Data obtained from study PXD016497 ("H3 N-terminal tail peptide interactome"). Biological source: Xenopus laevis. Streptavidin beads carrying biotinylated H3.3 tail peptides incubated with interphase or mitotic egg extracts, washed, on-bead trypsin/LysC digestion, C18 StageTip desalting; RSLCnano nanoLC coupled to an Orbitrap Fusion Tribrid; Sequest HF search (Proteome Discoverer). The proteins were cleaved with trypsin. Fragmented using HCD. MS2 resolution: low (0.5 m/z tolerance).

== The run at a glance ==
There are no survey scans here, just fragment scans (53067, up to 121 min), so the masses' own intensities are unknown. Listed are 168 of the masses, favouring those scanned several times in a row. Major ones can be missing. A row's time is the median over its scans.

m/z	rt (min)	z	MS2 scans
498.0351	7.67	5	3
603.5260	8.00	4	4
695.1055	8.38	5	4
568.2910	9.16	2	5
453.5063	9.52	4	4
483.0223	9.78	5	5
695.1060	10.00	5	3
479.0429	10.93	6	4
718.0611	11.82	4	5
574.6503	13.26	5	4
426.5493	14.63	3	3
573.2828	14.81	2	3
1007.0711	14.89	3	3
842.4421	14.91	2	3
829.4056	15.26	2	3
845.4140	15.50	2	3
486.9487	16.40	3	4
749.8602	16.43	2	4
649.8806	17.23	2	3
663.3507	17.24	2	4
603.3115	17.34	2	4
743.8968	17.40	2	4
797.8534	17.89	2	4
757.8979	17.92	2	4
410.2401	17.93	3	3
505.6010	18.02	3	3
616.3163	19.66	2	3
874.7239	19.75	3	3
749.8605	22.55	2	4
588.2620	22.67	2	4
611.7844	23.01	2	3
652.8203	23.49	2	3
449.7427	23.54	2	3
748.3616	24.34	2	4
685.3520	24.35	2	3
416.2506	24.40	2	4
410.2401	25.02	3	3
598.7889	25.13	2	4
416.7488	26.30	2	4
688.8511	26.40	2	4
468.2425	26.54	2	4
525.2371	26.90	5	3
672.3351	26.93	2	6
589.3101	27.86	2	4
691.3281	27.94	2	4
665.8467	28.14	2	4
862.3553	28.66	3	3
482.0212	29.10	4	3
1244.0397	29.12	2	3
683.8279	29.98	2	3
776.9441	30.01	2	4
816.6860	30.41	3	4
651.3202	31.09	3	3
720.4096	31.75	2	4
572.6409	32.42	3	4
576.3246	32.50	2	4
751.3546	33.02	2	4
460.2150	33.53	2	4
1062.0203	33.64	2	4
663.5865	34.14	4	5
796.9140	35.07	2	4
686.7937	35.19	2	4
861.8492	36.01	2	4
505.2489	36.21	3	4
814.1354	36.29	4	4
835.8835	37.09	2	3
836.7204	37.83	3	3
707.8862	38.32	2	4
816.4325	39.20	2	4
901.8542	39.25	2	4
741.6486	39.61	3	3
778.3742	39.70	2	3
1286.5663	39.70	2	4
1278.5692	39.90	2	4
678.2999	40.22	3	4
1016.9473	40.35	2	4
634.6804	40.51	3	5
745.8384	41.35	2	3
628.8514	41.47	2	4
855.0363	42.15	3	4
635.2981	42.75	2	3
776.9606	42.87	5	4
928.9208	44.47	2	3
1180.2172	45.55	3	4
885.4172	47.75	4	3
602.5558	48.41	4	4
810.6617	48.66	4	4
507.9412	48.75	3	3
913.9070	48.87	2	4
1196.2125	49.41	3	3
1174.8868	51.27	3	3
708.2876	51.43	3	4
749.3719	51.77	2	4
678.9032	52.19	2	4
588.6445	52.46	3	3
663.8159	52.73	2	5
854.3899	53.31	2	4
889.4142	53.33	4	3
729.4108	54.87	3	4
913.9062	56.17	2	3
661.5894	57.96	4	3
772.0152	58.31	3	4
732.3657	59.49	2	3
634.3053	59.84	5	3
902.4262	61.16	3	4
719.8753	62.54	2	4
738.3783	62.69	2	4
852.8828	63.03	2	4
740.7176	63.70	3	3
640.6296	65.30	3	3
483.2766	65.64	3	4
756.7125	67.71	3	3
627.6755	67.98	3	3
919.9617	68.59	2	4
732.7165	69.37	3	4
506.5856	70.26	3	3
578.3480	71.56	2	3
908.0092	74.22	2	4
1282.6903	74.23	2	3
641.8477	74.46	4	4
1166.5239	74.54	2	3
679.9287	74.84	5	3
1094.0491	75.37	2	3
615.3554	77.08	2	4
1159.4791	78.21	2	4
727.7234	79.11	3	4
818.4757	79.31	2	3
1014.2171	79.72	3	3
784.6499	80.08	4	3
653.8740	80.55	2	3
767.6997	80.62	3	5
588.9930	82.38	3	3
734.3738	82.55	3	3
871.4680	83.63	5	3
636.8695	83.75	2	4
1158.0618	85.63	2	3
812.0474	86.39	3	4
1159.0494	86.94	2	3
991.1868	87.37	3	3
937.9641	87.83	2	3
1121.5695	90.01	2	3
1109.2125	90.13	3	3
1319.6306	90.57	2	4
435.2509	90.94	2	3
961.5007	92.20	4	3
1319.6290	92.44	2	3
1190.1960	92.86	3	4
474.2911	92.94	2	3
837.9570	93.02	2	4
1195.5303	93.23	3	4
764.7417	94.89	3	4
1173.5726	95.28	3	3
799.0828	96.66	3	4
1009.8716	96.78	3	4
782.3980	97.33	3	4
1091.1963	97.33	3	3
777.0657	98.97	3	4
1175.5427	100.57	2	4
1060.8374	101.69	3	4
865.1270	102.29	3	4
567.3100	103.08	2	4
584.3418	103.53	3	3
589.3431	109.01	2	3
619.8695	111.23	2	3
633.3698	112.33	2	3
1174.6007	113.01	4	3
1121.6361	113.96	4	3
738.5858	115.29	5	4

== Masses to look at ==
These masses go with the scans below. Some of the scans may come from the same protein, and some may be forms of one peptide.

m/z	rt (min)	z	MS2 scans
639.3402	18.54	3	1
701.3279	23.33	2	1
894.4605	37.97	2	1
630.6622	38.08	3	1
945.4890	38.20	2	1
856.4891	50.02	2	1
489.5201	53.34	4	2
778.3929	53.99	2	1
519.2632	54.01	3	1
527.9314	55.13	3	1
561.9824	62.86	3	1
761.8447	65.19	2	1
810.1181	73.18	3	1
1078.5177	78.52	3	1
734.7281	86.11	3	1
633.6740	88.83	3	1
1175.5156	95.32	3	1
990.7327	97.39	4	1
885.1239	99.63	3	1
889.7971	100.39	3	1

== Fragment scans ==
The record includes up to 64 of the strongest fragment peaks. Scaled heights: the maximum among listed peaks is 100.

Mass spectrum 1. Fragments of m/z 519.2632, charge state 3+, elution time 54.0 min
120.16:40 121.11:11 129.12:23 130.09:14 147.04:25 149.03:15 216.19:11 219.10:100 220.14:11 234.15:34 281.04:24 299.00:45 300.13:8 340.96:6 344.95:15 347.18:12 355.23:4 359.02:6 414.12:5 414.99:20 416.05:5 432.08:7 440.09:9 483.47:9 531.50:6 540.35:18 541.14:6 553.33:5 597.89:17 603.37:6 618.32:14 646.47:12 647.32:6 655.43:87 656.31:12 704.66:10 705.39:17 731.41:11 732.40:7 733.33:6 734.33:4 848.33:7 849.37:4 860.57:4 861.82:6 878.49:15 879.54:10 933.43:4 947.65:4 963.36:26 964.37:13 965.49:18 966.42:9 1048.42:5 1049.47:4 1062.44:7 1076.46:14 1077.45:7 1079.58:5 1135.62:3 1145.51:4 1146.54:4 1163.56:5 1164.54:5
Matched peaks: F immonium (120.16), y(1)-H2O (129.12), y(1) (147.04), y(2)-H2O (216.19), a(2) (219.10), y(2) (234.15), y(3) (347.18), y(7)^2+ (440.09), y(8)^2+ (483.47), y(9)^2+ (540.35), y(10)^2+ (597.89), y(5) (618.32), y(11)-H2O^2+ (646.47), y(11)^2+ (655.43), y(6) (731.41), y(7) (878.49), y(7) isotope (879.54), y(8) (965.49), y(8) isotope (966.42), b(9)-H2O (1076.46), y(9) (1079.58)
Ranked matches: {"FVDDNSFIRDISK": "99%"}

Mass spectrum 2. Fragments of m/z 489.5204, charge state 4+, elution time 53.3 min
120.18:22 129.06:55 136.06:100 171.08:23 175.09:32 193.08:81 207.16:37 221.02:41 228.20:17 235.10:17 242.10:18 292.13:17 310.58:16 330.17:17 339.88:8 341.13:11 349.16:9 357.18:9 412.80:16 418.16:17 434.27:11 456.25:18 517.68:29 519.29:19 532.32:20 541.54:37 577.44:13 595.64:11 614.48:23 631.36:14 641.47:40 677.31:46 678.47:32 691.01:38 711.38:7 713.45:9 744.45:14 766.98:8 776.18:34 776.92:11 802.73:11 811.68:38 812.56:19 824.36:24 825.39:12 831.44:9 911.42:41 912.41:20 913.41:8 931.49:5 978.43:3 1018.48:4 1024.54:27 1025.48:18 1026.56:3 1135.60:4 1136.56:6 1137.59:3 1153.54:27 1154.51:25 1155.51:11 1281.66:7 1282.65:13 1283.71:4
Matched peaks: F immonium (120.18), Y immonium (136.06), b(2) (171.08), y(1) (175.09), y(5)^2+ (310.58), y(7)^2+ (412.80), y(3) (418.16), y(8)^2+ (456.25), y(14)^3+ (517.68), y(4) (519.29), y(15)^3+ (541.54), y(10)^2+ (577.44), y(16)^3+ (595.64), y(11)^2+ (641.47), y(6) (677.31), y(12)^2+ (691.01), y(14)-H2O^2+ (766.98), y(14)^2+ (776.18), y(15)^2+ (811.68), y(7) (824.36), y(7) isotope (825.39), y(8) (911.42), y(8) isotope (912.41), b(9) (931.49), y(9) (1024.54), y(9) isotope (1025.48), y(10)-H2O (1135.60), y(10)-NH3 (1136.56), y(10)-NH3 isotope (1137.59), y(10) (1153.54), y(11) (1281.66)
Ranked matches: {"LGYAGIVKEISFGTTKDR": "99%"}

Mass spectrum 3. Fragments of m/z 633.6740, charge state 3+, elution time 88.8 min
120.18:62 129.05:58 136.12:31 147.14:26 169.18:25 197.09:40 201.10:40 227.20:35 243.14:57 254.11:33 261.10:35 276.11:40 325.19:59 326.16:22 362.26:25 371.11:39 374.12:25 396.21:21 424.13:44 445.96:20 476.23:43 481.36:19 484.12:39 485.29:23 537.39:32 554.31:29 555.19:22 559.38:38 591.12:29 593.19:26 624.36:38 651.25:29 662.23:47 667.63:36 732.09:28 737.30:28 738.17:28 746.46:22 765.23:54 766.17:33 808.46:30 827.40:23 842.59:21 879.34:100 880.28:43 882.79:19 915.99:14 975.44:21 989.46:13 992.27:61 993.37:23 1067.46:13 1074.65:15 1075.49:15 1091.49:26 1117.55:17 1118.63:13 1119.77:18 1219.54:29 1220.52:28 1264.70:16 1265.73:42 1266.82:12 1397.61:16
Matched peaks: y(1)-H2O (129.05), y(1) (147.14), b(2) (201.10), y(3) (261.10), y(4) (362.26), b(4) (371.11), y(5) (476.23), b(5) (484.12), y(6) (591.12), y(14)-NH3^2+ or y(14)-H2O^2+ (651.25), y(7) (662.23), b(8) (737.30), y(8) (765.23), y(8) isotope (766.17), b(9) (808.46), y(9) (879.34), y(9) isotope (880.28), y(10) (992.27), y(10) isotope (993.37), y(11) (1091.49), b(12)-NH3 (1117.55), b(12)-NH3 isotope (1118.63), y(13) (1219.54), y(13) isotope (1220.52), y(15)-H2O (1397.61)
Ranked matches: {"ISLGLPVGAVINCADNTGGK": "99%"}

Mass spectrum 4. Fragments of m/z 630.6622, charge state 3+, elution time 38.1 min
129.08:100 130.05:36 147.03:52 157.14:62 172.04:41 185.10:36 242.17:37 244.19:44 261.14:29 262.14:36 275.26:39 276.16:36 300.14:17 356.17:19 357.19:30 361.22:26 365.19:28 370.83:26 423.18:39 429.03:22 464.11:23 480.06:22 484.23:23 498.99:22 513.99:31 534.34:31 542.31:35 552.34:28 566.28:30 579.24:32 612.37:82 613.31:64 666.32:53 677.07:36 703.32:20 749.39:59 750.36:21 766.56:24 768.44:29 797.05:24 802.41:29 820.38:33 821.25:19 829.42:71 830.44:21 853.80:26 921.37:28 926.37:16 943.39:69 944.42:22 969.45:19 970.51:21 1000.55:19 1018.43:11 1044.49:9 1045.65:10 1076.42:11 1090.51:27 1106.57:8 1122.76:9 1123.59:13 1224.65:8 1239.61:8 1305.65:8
Matched peaks: y(1)-H2O (129.08), y(1) (147.03), a(2) (157.14), b(2) (185.10), a(3) (244.19), y(3) (365.19), y(4) (464.11), b(5) (542.31), y(5) (579.24), y(7) (749.39), b(7) (768.44), y(8)-H2O (802.41), y(8) (820.38), y(8) isotope (821.25), y(16)^2+ (853.80), y(9) (921.37), b(9) (969.45), y(10)-NH3 (1018.43)
Ranked matches: {"LASRNPESNTAGLDVFAK": "99%"}

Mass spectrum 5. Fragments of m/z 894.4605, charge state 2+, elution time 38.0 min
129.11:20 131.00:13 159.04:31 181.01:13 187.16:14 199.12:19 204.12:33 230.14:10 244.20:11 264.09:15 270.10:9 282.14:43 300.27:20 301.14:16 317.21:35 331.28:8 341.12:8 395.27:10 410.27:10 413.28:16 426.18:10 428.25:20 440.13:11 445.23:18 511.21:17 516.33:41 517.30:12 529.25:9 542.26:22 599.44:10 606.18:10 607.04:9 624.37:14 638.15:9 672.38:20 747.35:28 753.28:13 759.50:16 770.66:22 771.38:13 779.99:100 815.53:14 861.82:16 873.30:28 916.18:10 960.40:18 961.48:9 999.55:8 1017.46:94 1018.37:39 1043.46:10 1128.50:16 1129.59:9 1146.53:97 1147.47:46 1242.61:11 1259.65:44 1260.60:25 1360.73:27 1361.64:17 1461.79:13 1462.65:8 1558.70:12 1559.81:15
Matched peaks: y(1)-H2O (129.11), a(2) (131.00), b(2) (159.04), y(2)-NH3 (187.16), y(2) (204.12), b(3) (230.14), y(3) (317.21), b(5)-H2O (410.27), b(5) or y(4)-NH3 (428.25), y(4) (445.23), b(6)-H2O (511.21), y(5) (516.33), y(5) isotope (517.30), b(6) (529.25), b(7)-H2O (624.37), y(7) (672.38), b(8)-H2O (753.28), y(8) (759.50), b(8) (771.38), y(16)^2+ (779.99), y(17)^2+ (815.53), y(10) (960.40), y(10) isotope (961.48), y(11) (1017.46), y(11) isotope (1018.37), y(12)-H2O (1128.50), y(12)-H2O isotope (1129.59), y(12) (1146.53), y(12) isotope (1147.47), y(13)-NH3 (1242.61), y(13) (1259.65), y(13) isotope (1260.60), y(14) (1360.73), y(14) isotope (1361.64), y(15) (1461.79), y(15) isotope (1462.65), y(16) (1558.70)
Ranked matches: {"SAAPTTLEGSNSGVAQLGK": "99%"}

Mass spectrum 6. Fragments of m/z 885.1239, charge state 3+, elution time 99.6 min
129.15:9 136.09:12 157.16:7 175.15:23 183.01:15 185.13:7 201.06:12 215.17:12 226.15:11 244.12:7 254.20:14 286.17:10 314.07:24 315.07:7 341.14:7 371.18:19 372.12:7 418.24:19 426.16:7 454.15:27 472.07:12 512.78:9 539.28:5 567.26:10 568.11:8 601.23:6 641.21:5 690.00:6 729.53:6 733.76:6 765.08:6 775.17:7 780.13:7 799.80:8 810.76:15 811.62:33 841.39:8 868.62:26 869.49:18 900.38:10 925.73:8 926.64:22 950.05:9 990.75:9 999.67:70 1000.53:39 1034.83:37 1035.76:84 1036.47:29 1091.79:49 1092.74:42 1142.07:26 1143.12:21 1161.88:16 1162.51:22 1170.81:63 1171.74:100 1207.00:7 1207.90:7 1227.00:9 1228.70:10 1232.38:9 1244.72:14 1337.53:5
Matched peaks: Y immonium (136.09), y(1)-H2O (157.16), y(1) (175.15), b(2)-H2O (183.01), b(2) (201.06), a(3) (286.17), b(3) (314.07), b(4) (371.18), b(4) isotope (372.12), y(3) (418.24), b(5)-H2O (454.15), b(6)-H2O (567.26), y(12)^2+ (729.53), y(13)^2+ (810.76), y(14)^2+ (868.62), b(9)-H2O (900.38), y(16)-H2O^2+ (990.75), y(16)^2+ (999.67), y(17)^2+ (1034.83), y(18)^2+ (1091.79), y(19)^2+ (1142.07), y(20)^2+ (1170.81), y(21)^2+ (1227.00), y(10) (1244.72)
Ranked matches: {"(ac)-SALGTLAFDDYGRPFIIIKDQDR": "99%"}

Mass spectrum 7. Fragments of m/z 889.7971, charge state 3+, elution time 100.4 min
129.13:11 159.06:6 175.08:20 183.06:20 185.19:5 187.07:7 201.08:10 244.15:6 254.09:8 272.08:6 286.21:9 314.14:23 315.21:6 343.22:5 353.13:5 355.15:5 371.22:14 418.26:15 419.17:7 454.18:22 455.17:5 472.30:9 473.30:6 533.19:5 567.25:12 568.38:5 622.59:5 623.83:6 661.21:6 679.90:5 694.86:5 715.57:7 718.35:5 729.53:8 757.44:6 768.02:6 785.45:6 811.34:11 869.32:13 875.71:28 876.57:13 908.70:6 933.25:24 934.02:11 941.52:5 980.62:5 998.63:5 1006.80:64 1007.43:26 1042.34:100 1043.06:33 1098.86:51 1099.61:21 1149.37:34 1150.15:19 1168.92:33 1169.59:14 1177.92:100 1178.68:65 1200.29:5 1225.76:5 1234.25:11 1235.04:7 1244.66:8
Matched peaks: y(1) (175.08), b(2)-H2O (183.06), b(2) (201.08), y(2)-H2O (272.08), a(3) (286.21), b(3) (314.14), a(4) (343.22), b(4)-H2O (353.13), b(4) (371.22), y(3) (418.26), b(5)-H2O (454.18), b(5)-H2O isotope (455.17), b(5) (472.30), y(4) (533.19), b(6)-H2O (567.25), b(6)-H2O isotope (568.38), y(5) (661.21), y(12)^2+ (729.53), y(6)-NH3 (757.44), y(13)^2+ (811.34), y(14)^2+ (875.71), y(15)^2+ (933.25), y(16)^2+ (1006.80), y(17)^2+ (1042.34), y(18)^2+ (1098.86), y(19)^2+ (1149.37), y(20)^2+ (1177.92), y(21)^2+ (1234.25), y(10) (1244.66)
Ranked matches: {"(ac)-SALGTLAFDEYGRPFIIIKDQDR": "99%"}

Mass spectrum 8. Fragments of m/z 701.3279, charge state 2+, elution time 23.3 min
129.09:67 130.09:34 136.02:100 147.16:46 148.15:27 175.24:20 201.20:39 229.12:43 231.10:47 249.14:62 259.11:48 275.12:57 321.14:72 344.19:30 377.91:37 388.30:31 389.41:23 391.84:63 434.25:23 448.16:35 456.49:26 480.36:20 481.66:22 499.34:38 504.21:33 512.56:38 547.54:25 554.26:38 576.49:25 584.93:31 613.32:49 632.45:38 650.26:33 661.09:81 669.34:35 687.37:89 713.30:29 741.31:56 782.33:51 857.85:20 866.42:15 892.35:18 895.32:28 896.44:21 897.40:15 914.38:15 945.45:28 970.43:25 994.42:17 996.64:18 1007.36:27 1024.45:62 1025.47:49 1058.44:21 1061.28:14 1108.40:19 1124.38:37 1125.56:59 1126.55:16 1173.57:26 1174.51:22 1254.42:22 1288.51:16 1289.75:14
Matched peaks: a(2) (201.20), b(2) (229.12), b(3) (344.19), y(3) (377.91), b(5) (613.32), y(6) (661.09), a(6) (713.30), b(6) (741.31), b(8) (895.32), y(8) (945.45), b(9)-NH3 (1007.36), b(9) (1024.45), b(9) isotope (1025.47), y(9) (1058.44), b(10)-NH3 (1108.40), b(10) (1125.56), b(10) isotope (1126.55), y(10) (1173.57), y(10) isotope (1174.51), b(11) (1254.42), y(11) (1288.51)
Ranked matches: {"IDDIRQPGETEE": "99%"}

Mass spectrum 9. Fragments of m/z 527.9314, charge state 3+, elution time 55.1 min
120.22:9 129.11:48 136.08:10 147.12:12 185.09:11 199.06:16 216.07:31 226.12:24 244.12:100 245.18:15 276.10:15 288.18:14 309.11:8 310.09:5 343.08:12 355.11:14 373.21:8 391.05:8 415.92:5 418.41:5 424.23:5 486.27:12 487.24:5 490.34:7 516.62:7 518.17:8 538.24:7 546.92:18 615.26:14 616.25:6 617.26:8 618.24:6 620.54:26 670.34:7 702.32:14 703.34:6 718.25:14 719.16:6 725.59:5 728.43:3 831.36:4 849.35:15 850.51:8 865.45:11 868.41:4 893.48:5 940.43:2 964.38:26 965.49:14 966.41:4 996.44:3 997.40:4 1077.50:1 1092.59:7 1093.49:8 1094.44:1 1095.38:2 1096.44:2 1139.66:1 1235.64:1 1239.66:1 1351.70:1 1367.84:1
Matched peaks: F immonium (120.22), y(1)-H2O (129.11), y(1) (147.12), a(2) (216.07), y(2)-H2O or b(2)-H2O (226.12), y(2) (244.12), b(3) (343.08), y(3)-H2O (355.11), y(3) (373.21), y(4) (486.27), y(4) isotope (487.24), y(9)^2+ (546.92), y(5) (615.26), y(5) isotope (616.25), y(10)^2+ (620.54), y(6) (702.32), y(6) isotope (703.34), b(12)^2+ (718.25), y(7)-H2O (831.36), y(7) (849.35), y(7) isotope (850.51), y(8) (964.38), y(8) isotope (965.49), y(9) (1092.59), b(9) (1096.44), y(10) (1239.66)
Ranked matches: {"NEVFKDFSELEPK": "99%"}

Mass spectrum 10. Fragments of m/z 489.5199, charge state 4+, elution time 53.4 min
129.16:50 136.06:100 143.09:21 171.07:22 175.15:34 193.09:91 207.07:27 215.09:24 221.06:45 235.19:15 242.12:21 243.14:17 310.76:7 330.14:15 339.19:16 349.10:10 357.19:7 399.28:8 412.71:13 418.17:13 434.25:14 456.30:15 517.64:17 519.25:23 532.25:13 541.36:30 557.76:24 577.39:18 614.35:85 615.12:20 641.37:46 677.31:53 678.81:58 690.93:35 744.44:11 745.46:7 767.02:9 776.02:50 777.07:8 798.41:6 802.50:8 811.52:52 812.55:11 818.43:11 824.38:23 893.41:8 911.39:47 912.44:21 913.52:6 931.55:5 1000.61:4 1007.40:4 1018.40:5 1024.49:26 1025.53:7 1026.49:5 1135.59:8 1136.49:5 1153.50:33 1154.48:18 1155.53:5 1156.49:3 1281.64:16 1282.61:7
The same precursor as scan 2 and at about the same time. The peaks in common include scan 2's y(10)^2+, y(11), y(11)^2+, y(12)^2+, y(14)^2+, y(14)^3+, y(15)^2+ and y(15)^3+.
Matched peaks: Y immonium (136.06), a(2) (143.09), b(2) (171.07), y(1) (175.15), y(5)^2+ (310.76), y(6)^2+ (339.19), y(7)^2+ (412.71), y(3) (418.17), y(8)^2+ (456.30), y(14)^3+ (517.64), y(4) (519.25), y(15)^3+ (541.36), b(11)-NH3^2+ or b(11)-H2O^2+ (557.76), y(10)^2+ (577.39), y(11)^2+ (641.37), y(6) (677.31), y(12)^2+ (690.93), y(14)-H2O^2+ (767.02), y(14)^2+ (776.02), b(8) (802.50), y(15)^2+ (811.52), y(7) (824.38), y(8)-H2O or y(16)^2+ (893.41), y(8) (911.39), y(8) isotope (912.44), b(9) (931.55), y(9)-NH3 (1007.40), y(9) (1024.49), y(9) isotope (1025.53), y(10) (1153.50), y(10) isotope (1154.48), y(11) (1281.64), y(11) isotope (1282.61)
Ranked matches: {"LGYAGIVKEISFGTTKDR": "99%"}

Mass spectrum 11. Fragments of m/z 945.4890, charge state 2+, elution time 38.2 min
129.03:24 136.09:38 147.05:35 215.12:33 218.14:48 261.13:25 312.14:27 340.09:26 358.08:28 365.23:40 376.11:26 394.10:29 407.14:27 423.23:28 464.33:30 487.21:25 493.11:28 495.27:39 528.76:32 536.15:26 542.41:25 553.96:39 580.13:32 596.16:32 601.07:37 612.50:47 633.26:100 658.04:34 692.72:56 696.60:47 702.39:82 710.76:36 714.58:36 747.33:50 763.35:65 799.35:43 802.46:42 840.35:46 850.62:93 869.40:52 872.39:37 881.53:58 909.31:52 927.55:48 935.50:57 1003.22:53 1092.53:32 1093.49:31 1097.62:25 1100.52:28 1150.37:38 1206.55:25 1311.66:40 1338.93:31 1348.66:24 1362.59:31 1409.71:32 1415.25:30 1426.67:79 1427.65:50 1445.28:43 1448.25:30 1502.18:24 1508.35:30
Same neutral mass as scan 4, at another charge and at about the same time. Shared peaks include that scan's b(5), y(1), y(3) and y(4).
Matched peaks: y(1)-H2O (129.03), y(1) (147.05), y(2) (218.14), y(3) (365.23), y(4) (464.33), b(5) (542.41), b(15)^2+ (763.35), b(17)^2+ (872.39), b(13) (1311.66), y(13) (1348.66), b(14) (1426.67), b(14) isotope (1427.65)
Ranked matches: {"LASRNPESNTAGLDVFAK": "90%"}

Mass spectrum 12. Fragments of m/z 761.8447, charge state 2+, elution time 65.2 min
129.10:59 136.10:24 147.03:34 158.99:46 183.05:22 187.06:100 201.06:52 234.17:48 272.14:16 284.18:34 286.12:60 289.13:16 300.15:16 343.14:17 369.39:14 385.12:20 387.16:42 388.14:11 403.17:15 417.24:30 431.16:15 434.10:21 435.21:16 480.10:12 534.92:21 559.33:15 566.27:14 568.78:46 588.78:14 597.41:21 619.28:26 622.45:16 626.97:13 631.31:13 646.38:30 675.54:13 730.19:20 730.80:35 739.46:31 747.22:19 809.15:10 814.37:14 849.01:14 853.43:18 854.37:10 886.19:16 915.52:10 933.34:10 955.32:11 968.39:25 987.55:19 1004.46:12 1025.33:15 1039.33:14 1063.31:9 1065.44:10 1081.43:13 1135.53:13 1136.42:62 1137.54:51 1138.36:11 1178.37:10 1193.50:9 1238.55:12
Matched peaks: no ion series assigned
Ranked matches: no peptide assigned

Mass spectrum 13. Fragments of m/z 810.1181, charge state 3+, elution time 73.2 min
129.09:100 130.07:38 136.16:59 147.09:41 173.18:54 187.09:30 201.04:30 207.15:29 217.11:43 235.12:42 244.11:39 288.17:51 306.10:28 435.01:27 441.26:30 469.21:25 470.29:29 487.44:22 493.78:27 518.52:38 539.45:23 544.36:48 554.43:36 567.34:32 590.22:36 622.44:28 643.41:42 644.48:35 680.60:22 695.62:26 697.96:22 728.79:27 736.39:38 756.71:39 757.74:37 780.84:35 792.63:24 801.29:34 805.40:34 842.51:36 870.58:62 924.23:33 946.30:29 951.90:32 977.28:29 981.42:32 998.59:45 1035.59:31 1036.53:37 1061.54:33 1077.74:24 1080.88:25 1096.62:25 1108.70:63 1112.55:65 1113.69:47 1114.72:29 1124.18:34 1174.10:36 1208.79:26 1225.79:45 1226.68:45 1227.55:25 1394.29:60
Matched peaks: y(1)-H2O (129.09), Y immonium (136.16), y(1) (147.09), y(3)^2+ (187.09), a(2) (207.15), b(2)-H2O (217.11), b(2) (235.12), b(3)-H2O (288.17), b(3) (306.10), b(4) (469.21), b(9)^2+ (518.52), y(5) (544.36), y(6) (643.41), y(8) (870.58), y(17)^2+ (924.23), y(9) (998.59), b(9) (1035.59), y(10) (1112.55), y(10) isotope (1113.69), y(11)-NH3 (1208.79), y(11) (1225.79)
Ranked matches: {"FSAYIKNPNPALNQNLVNGLLK": "98%"}

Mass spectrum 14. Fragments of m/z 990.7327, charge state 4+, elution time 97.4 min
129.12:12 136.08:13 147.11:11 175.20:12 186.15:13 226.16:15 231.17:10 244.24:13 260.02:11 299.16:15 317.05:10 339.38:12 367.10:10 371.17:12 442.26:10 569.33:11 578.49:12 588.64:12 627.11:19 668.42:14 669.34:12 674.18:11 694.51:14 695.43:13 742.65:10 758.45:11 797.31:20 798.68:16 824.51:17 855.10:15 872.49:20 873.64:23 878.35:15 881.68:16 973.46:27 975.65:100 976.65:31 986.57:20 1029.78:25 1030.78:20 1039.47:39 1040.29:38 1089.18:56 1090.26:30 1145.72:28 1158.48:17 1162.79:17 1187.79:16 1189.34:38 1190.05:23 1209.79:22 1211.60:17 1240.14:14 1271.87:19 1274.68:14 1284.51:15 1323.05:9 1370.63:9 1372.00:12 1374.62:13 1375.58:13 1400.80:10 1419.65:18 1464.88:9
Matched peaks: y(1) (175.20), b(2) (186.15), b(3)-H2O or y(3)-H2O (299.16), b(3) or y(3) (317.05), y(15)^2+ (824.51), b(8) (872.49), y(18)^2+ (975.65), y(28)^3+ (1029.78), y(19)^2+ (1039.47), y(20)^2+ (1089.18), y(10) or y(21)^2+ (1145.72), y(11) or y(23)^2+ (1274.68), y(12)-H2O (1370.63), y(25)^2+ (1374.62)
Ranked matches: {"NAMQSIQVPQLSLEEIVQGMNSGDNENELRSTQAAR as its M+2 isotope": "90%"}

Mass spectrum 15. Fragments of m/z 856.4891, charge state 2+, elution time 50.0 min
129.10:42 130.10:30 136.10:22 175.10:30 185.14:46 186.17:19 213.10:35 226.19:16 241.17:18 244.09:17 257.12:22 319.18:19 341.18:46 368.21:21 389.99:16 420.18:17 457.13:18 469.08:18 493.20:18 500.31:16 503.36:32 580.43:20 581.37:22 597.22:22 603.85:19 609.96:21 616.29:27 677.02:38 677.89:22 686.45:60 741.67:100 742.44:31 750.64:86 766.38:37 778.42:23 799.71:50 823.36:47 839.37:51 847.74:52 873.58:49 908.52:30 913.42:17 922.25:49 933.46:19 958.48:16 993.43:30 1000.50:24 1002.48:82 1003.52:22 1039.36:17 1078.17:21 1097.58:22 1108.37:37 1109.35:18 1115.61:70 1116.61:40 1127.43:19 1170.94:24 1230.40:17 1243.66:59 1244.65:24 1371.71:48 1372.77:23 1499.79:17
Matched peaks: y(1) (175.10), a(2) (185.14), b(2) (213.10), b(3) (341.18), y(4) (503.36), b(5) (597.22), y(5) (616.29), y(11)^2+ (686.45), y(12)^2+ (750.64), b(7) (839.37), prec-H2O^2+ (847.74), y(7) (873.58), y(8) (1002.48), y(8) isotope (1003.52), y(9)-H2O (1097.58), y(9) (1115.61), y(9) isotope (1116.61), y(10) (1243.66), y(10) isotope (1244.65), y(11) (1371.71), y(11) isotope (1372.77), y(12) (1499.79)
Ranked matches: {"LVQQQLEKELNTLR": "99%"}

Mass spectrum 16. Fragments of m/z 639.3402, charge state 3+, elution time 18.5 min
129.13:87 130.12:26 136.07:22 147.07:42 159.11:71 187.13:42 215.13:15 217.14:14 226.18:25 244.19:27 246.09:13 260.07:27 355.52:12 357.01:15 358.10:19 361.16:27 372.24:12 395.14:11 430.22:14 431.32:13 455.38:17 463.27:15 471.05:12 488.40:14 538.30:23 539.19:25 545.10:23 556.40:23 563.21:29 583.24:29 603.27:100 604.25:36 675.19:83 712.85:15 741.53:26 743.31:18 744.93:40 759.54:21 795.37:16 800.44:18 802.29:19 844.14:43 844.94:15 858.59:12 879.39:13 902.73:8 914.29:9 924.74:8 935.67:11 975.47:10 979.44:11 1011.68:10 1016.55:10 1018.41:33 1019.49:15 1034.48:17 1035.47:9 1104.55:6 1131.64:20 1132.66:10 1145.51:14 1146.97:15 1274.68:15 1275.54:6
Compared with scan 5, this peptide measures about 128.09 Da heavier. Shared peaks include that scan's b(2). Moved by the same mass, divided by the ion's charge: scan 5's y(7) to 800.44 (y(8) here), y(11) to 1145.51 (y(12) here), y(12) to 1274.68 (y(13) here), y(16)^2+ to 844.14 (y(17)^2+ here), y(17)^2+ to 879.39 (y(18)^2+ here).
Matched peaks: y(1)-H2O (129.13), y(1) (147.07), b(2) (159.11), y(7)^2+ (372.24), y(11)^2+ (545.10), y(5)-NH3 (556.40), y(17)^3+ (563.21), y(7) or a(8) (743.31), y(15)^2+ (744.93), y(16)^2+ (795.37), y(8) (800.44), y(17)^2+ (844.14), y(18)^2+ (879.39), y(12) (1145.51), y(13) (1274.68), y(13) isotope (1275.54)
Ranked matches: {"SAAPTTLEGSNSGVAQLGKK": "99%"}

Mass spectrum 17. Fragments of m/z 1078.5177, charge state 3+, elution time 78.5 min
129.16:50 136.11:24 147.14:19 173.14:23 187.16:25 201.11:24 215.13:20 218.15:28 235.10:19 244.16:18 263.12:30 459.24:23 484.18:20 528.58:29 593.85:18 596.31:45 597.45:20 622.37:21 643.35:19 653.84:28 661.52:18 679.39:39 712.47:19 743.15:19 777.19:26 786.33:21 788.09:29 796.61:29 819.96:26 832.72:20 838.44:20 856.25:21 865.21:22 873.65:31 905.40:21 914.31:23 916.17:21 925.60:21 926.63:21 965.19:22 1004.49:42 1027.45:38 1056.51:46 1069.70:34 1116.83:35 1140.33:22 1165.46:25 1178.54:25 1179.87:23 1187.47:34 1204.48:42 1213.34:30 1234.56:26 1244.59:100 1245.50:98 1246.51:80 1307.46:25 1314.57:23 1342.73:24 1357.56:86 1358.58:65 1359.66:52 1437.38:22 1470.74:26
Matched peaks: y(1)-H2O (129.16), y(1) (147.14), y(2)-NH3 (201.11), y(2) (218.15), a(2) (235.10), b(2) (263.12), y(4) (459.24), y(5) (596.31), y(5) isotope (597.45), y(12)^2+ (679.39), b(7) or y(22)^3+ (777.19), y(14)^2+ (786.33), b(15)^2+ (796.61), y(23)^3+ (819.96), b(8) (905.40), y(8) (925.60), y(18)^2+ (965.19), b(9) (1004.49), y(9) (1056.51), y(22)^2+ (1165.46), y(10) (1187.47), b(11) (1204.48), y(11) (1244.59), y(11) isotope (1245.50), y(12) (1357.56), y(12) isotope (1358.58), y(13) (1470.74)
Ranked matches: {"MMVDKDGQVTVTNDGATILGMMDVDHQIAK": "99%"}

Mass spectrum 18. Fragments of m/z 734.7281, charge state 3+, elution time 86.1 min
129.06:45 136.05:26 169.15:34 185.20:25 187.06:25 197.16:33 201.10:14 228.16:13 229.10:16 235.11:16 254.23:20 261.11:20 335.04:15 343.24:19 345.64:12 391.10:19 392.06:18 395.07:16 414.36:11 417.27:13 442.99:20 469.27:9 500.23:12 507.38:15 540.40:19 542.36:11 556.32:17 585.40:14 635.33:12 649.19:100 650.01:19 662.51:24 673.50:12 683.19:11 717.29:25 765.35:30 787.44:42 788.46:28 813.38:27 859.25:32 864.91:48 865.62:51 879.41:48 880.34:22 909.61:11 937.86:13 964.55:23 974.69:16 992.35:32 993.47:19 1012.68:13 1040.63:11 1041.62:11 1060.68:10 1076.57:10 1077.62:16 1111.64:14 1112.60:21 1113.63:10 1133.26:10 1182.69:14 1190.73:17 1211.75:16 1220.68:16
Relative to scan 3, the neutral mass is about 303.16 Da heavier. Shared peaks include scan 3's y(3), y(8), y(9) and y(10). Moved by the same mass: that scan's b(5) to 787.44 (b(7) here), b(8) to 1040.63 (b(10) here), b(9) to 1111.64 (b(11) here).
Matched peaks: y(1)-H2O (129.06), y(2)-NH3 (187.06), y(3) (261.11), b(3) (417.27), b(8)^2+ (442.99), b(11)^2+ (556.32), b(13)^2+ (662.51), y(8) (765.35), b(7) (787.44), y(9) (879.41), y(9) isotope (880.34), y(10) (992.35), y(10) isotope (993.47), b(10) (1040.63), b(11) (1111.64)
Ranked matches: {"FRISLGLPVGAVINCADNTGGK": "90%"}

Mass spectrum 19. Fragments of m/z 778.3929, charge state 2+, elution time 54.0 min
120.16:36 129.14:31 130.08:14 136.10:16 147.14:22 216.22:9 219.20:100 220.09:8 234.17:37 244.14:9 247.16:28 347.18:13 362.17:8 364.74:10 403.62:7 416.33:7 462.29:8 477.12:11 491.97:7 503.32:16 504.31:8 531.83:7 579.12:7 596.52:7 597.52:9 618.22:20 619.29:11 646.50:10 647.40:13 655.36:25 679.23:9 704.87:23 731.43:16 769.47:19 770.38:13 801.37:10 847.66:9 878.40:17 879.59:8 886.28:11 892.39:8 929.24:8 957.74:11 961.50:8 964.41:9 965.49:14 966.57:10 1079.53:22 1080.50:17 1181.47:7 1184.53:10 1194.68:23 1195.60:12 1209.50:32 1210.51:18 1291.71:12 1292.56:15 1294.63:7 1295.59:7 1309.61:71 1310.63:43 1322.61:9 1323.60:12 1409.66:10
The same neutral mass as scan 1, in a different charge state and at about the same time. Recurring here: that scan's y(2), y(3), y(5), y(6), y(7), y(8), y(9) and y(11)^2+.
Matched peaks: y(1)-H2O (129.14), y(1) (147.14), a(2) (219.20), y(2) (234.17), b(2) (247.16), y(3) (347.18), b(3) (362.17), y(4) (462.29), b(4) (477.12), y(5) (618.22), y(5) isotope (619.29), y(11)^2+ (655.36), y(12)^2+ (704.87), y(6) (731.43), prec-H2O^2+ (769.47), y(7) (878.40), y(7) isotope (879.59), y(8) (965.49), y(8) isotope (966.57), y(9) (1079.53), y(9) isotope (1080.50), a(10) (1181.47), y(10) (1194.68), y(10) isotope (1195.60), b(10) (1209.50), b(10) isotope (1210.51), y(11)-NH3 (1292.56), a(11) (1294.63), y(11) (1309.61), y(11) isotope (1310.63), b(11) (1322.61), b(12) (1409.66)
Ranked matches: {"FVDDNSFIRDISK": "99%"}

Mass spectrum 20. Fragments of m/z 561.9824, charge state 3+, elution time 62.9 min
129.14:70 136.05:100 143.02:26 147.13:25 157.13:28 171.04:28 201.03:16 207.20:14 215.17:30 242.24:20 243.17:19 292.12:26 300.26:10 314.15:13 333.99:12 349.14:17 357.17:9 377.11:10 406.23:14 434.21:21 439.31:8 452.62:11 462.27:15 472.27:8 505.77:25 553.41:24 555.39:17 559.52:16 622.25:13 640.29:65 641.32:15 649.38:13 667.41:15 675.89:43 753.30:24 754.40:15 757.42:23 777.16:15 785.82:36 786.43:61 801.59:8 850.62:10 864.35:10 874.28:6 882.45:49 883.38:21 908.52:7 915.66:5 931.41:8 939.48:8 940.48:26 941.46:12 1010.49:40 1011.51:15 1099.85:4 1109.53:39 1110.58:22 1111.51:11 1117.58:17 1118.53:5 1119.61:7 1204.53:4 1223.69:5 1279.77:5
Relative to scan 10, this peptide measures about 271.13 Da lighter. The peaks in common include scan 10's b(2) and b(9). Moved by the same mass: scan 10's y(3) to 147.13 (y(1) here), y(6) to 406.23 (y(4) here), y(8) to 640.29 (y(6) here), y(9) to 753.30 (y(7) here), y(10) to 882.45 (y(8) here).
Matched peaks: y(1)-H2O (129.14), Y immonium (136.05), a(2) (143.02), y(1) (147.13), b(2) (171.04), b(3) (333.99), y(3) (349.14), y(7)^2+ or a(4) (377.11), y(4) (406.23), a(5) (434.21), b(5) (462.27), y(9)^2+ (505.77), y(10)^2+ (555.39), y(6)-H2O (622.25), y(6) (640.29), y(6) isotope (641.32), y(13)^2+ (675.89), y(7) (753.30), y(14)^2+ (757.42), y(15)^2+ (786.43), y(8) (882.45), y(8) isotope (883.38), b(9) (931.41), y(9) (1010.49), y(9) isotope (1011.51), y(10) (1109.53), y(10) isotope (1110.58), y(12) (1279.77)
Ranked matches: {"LGYAGIVKEISFGTTK": "99%"}

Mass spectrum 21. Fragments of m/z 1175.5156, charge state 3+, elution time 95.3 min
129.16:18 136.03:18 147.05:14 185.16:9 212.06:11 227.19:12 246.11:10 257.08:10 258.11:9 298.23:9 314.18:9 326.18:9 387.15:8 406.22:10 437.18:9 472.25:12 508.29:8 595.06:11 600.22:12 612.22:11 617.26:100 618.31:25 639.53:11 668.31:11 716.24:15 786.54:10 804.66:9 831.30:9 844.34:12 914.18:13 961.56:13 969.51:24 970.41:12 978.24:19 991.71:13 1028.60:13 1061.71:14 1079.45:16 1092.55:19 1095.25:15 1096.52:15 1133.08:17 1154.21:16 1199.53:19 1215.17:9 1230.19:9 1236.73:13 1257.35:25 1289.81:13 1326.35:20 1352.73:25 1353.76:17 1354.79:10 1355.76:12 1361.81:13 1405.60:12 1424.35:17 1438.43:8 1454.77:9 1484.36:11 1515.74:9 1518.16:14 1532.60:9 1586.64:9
Matched peaks: Y immonium (136.03), y(1) (147.05), y(2)-H2O (257.08), y(3) (406.22), b(4)-H2O (437.18), y(5)-NH3 (600.22), y(5) (617.26), y(5) isotope (618.31), y(6) (716.24), y(7) (844.34), y(17)^2+ (969.51), y(9) (1092.55), b(12)-H2O or y(11) (1326.35), b(14) (1586.64)
Ranked matches: {"YFSGEEADEMNALEPEVGNDAYTFQVPNMQK as its M+1 isotope": "90%"}

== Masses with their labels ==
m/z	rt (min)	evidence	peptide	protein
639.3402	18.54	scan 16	SAAPTTLEGSNSGVAQLGKK	Signal recognition particle receptor subunit beta (A0A974CX81)
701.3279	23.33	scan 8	IDDIRQPGETEE	T-complex protein 1 subunit epsilon (A0A974GZ61)
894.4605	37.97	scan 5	SAAPTTLEGSNSGVAQLGK	Signal recognition particle receptor subunit beta (A0A974CX81)
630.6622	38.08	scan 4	LASRNPESNTAGLDVFAK	a variant or close relative of clic1.L
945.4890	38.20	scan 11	LASRNPESNTAGLDVFAK	a variant or close relative of clic1.L
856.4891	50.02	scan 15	LVQQQLEKELNTLR	Signal recognition particle receptor subunit beta (A0A974CX81)
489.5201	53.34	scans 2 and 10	LGYAGIVKEISFGTTKDR	T-complex protein 1 subunit epsilon (A0A974GZ61)
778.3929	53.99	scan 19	FVDDNSFIRDISK	Alpha-1,4 glucan phosphorylase (A0A974H5A8)
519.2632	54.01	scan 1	FVDDNSFIRDISK	Alpha-1,4 glucan phosphorylase (A0A974H5A8)
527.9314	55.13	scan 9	NEVFKDFSELEPK	Alpha-1,4 glucan phosphorylase (A0A974H5A8)
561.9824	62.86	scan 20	LGYAGIVKEISFGTTK	T-complex protein 1 subunit epsilon (A0A974GZ61)
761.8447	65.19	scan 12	unknown	-
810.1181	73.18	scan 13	FSAYIKNPNPALNQNLVNGLLK	clic1.L
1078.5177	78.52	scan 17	MMVDKDGQVTVTNDGATILGMMDVDHQIAK	a variant or close relative of T-complex protein 1 subunit epsilon (A0A974GZ61)
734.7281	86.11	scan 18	FRISLGLPVGAVINCADNTGGK	rpl23.S
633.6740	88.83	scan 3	ISLGLPVGAVINCADNTGGK	rpl23.S
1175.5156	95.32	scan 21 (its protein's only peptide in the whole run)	YFSGEEADEMNALEPEVGNDAYTFQVPNMQK as its M+1 isotope	kpna2 (rests on one peptide)
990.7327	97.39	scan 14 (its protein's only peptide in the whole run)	NAMQSIQVPQLSLEEIVQGMNSGDNENELRSTQAAR as its M+2 isotope	kpna2 (rests on one peptide)
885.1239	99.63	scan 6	(ac)-SALGTLAFDDYGRPFIIIKDQDR	a variant or close relative of T-complex protein 1 subunit epsilon (A0A974GZ61)
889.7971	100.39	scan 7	(ac)-SALGTLAFDEYGRPFIIIKDQDR	T-complex protein 1 subunit epsilon (A0A974GZ61)

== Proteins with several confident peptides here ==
- Scans 1, 9 and 19: 2 peptides of Alpha-1,4 glucan phosphorylase (XELAEV_18041207mg, A0A974H5A8). These scans cover residues 466-478 and 525-537 of its 855 residues.
- Scans 2, 6, 7, 8, 10, 17 and 20: 6 peptides of T-complex protein 1 subunit epsilon (XELAEV_18000429mg, A0A974GZ61) or of its close relatives.
- Scans 3 and 18: 2 peptides of Large ribosomal subunit protein uL14 (rpl23.S, Q6GNH1). These scans cover residues 14-35 of its 140 residues.
- Scans 4, 11 and 13: 2 peptides of Chloride intracellular channel protein (clic1.L, Q6GP73) or of its close relatives.
- Scans 5, 15 and 16: 3 peptides of Signal recognition particle receptor subunit beta (XELAEV_18027940mg, A0A974CX81). These scans cover residues 964-977 and 981-1000 of its 1043 residues.
- Scans 14 and 21: 2 peptides of Importin subunit alpha-1 (kpna2, P52171). These scans cover residues 63-98 and 488-518 of its 523 residues.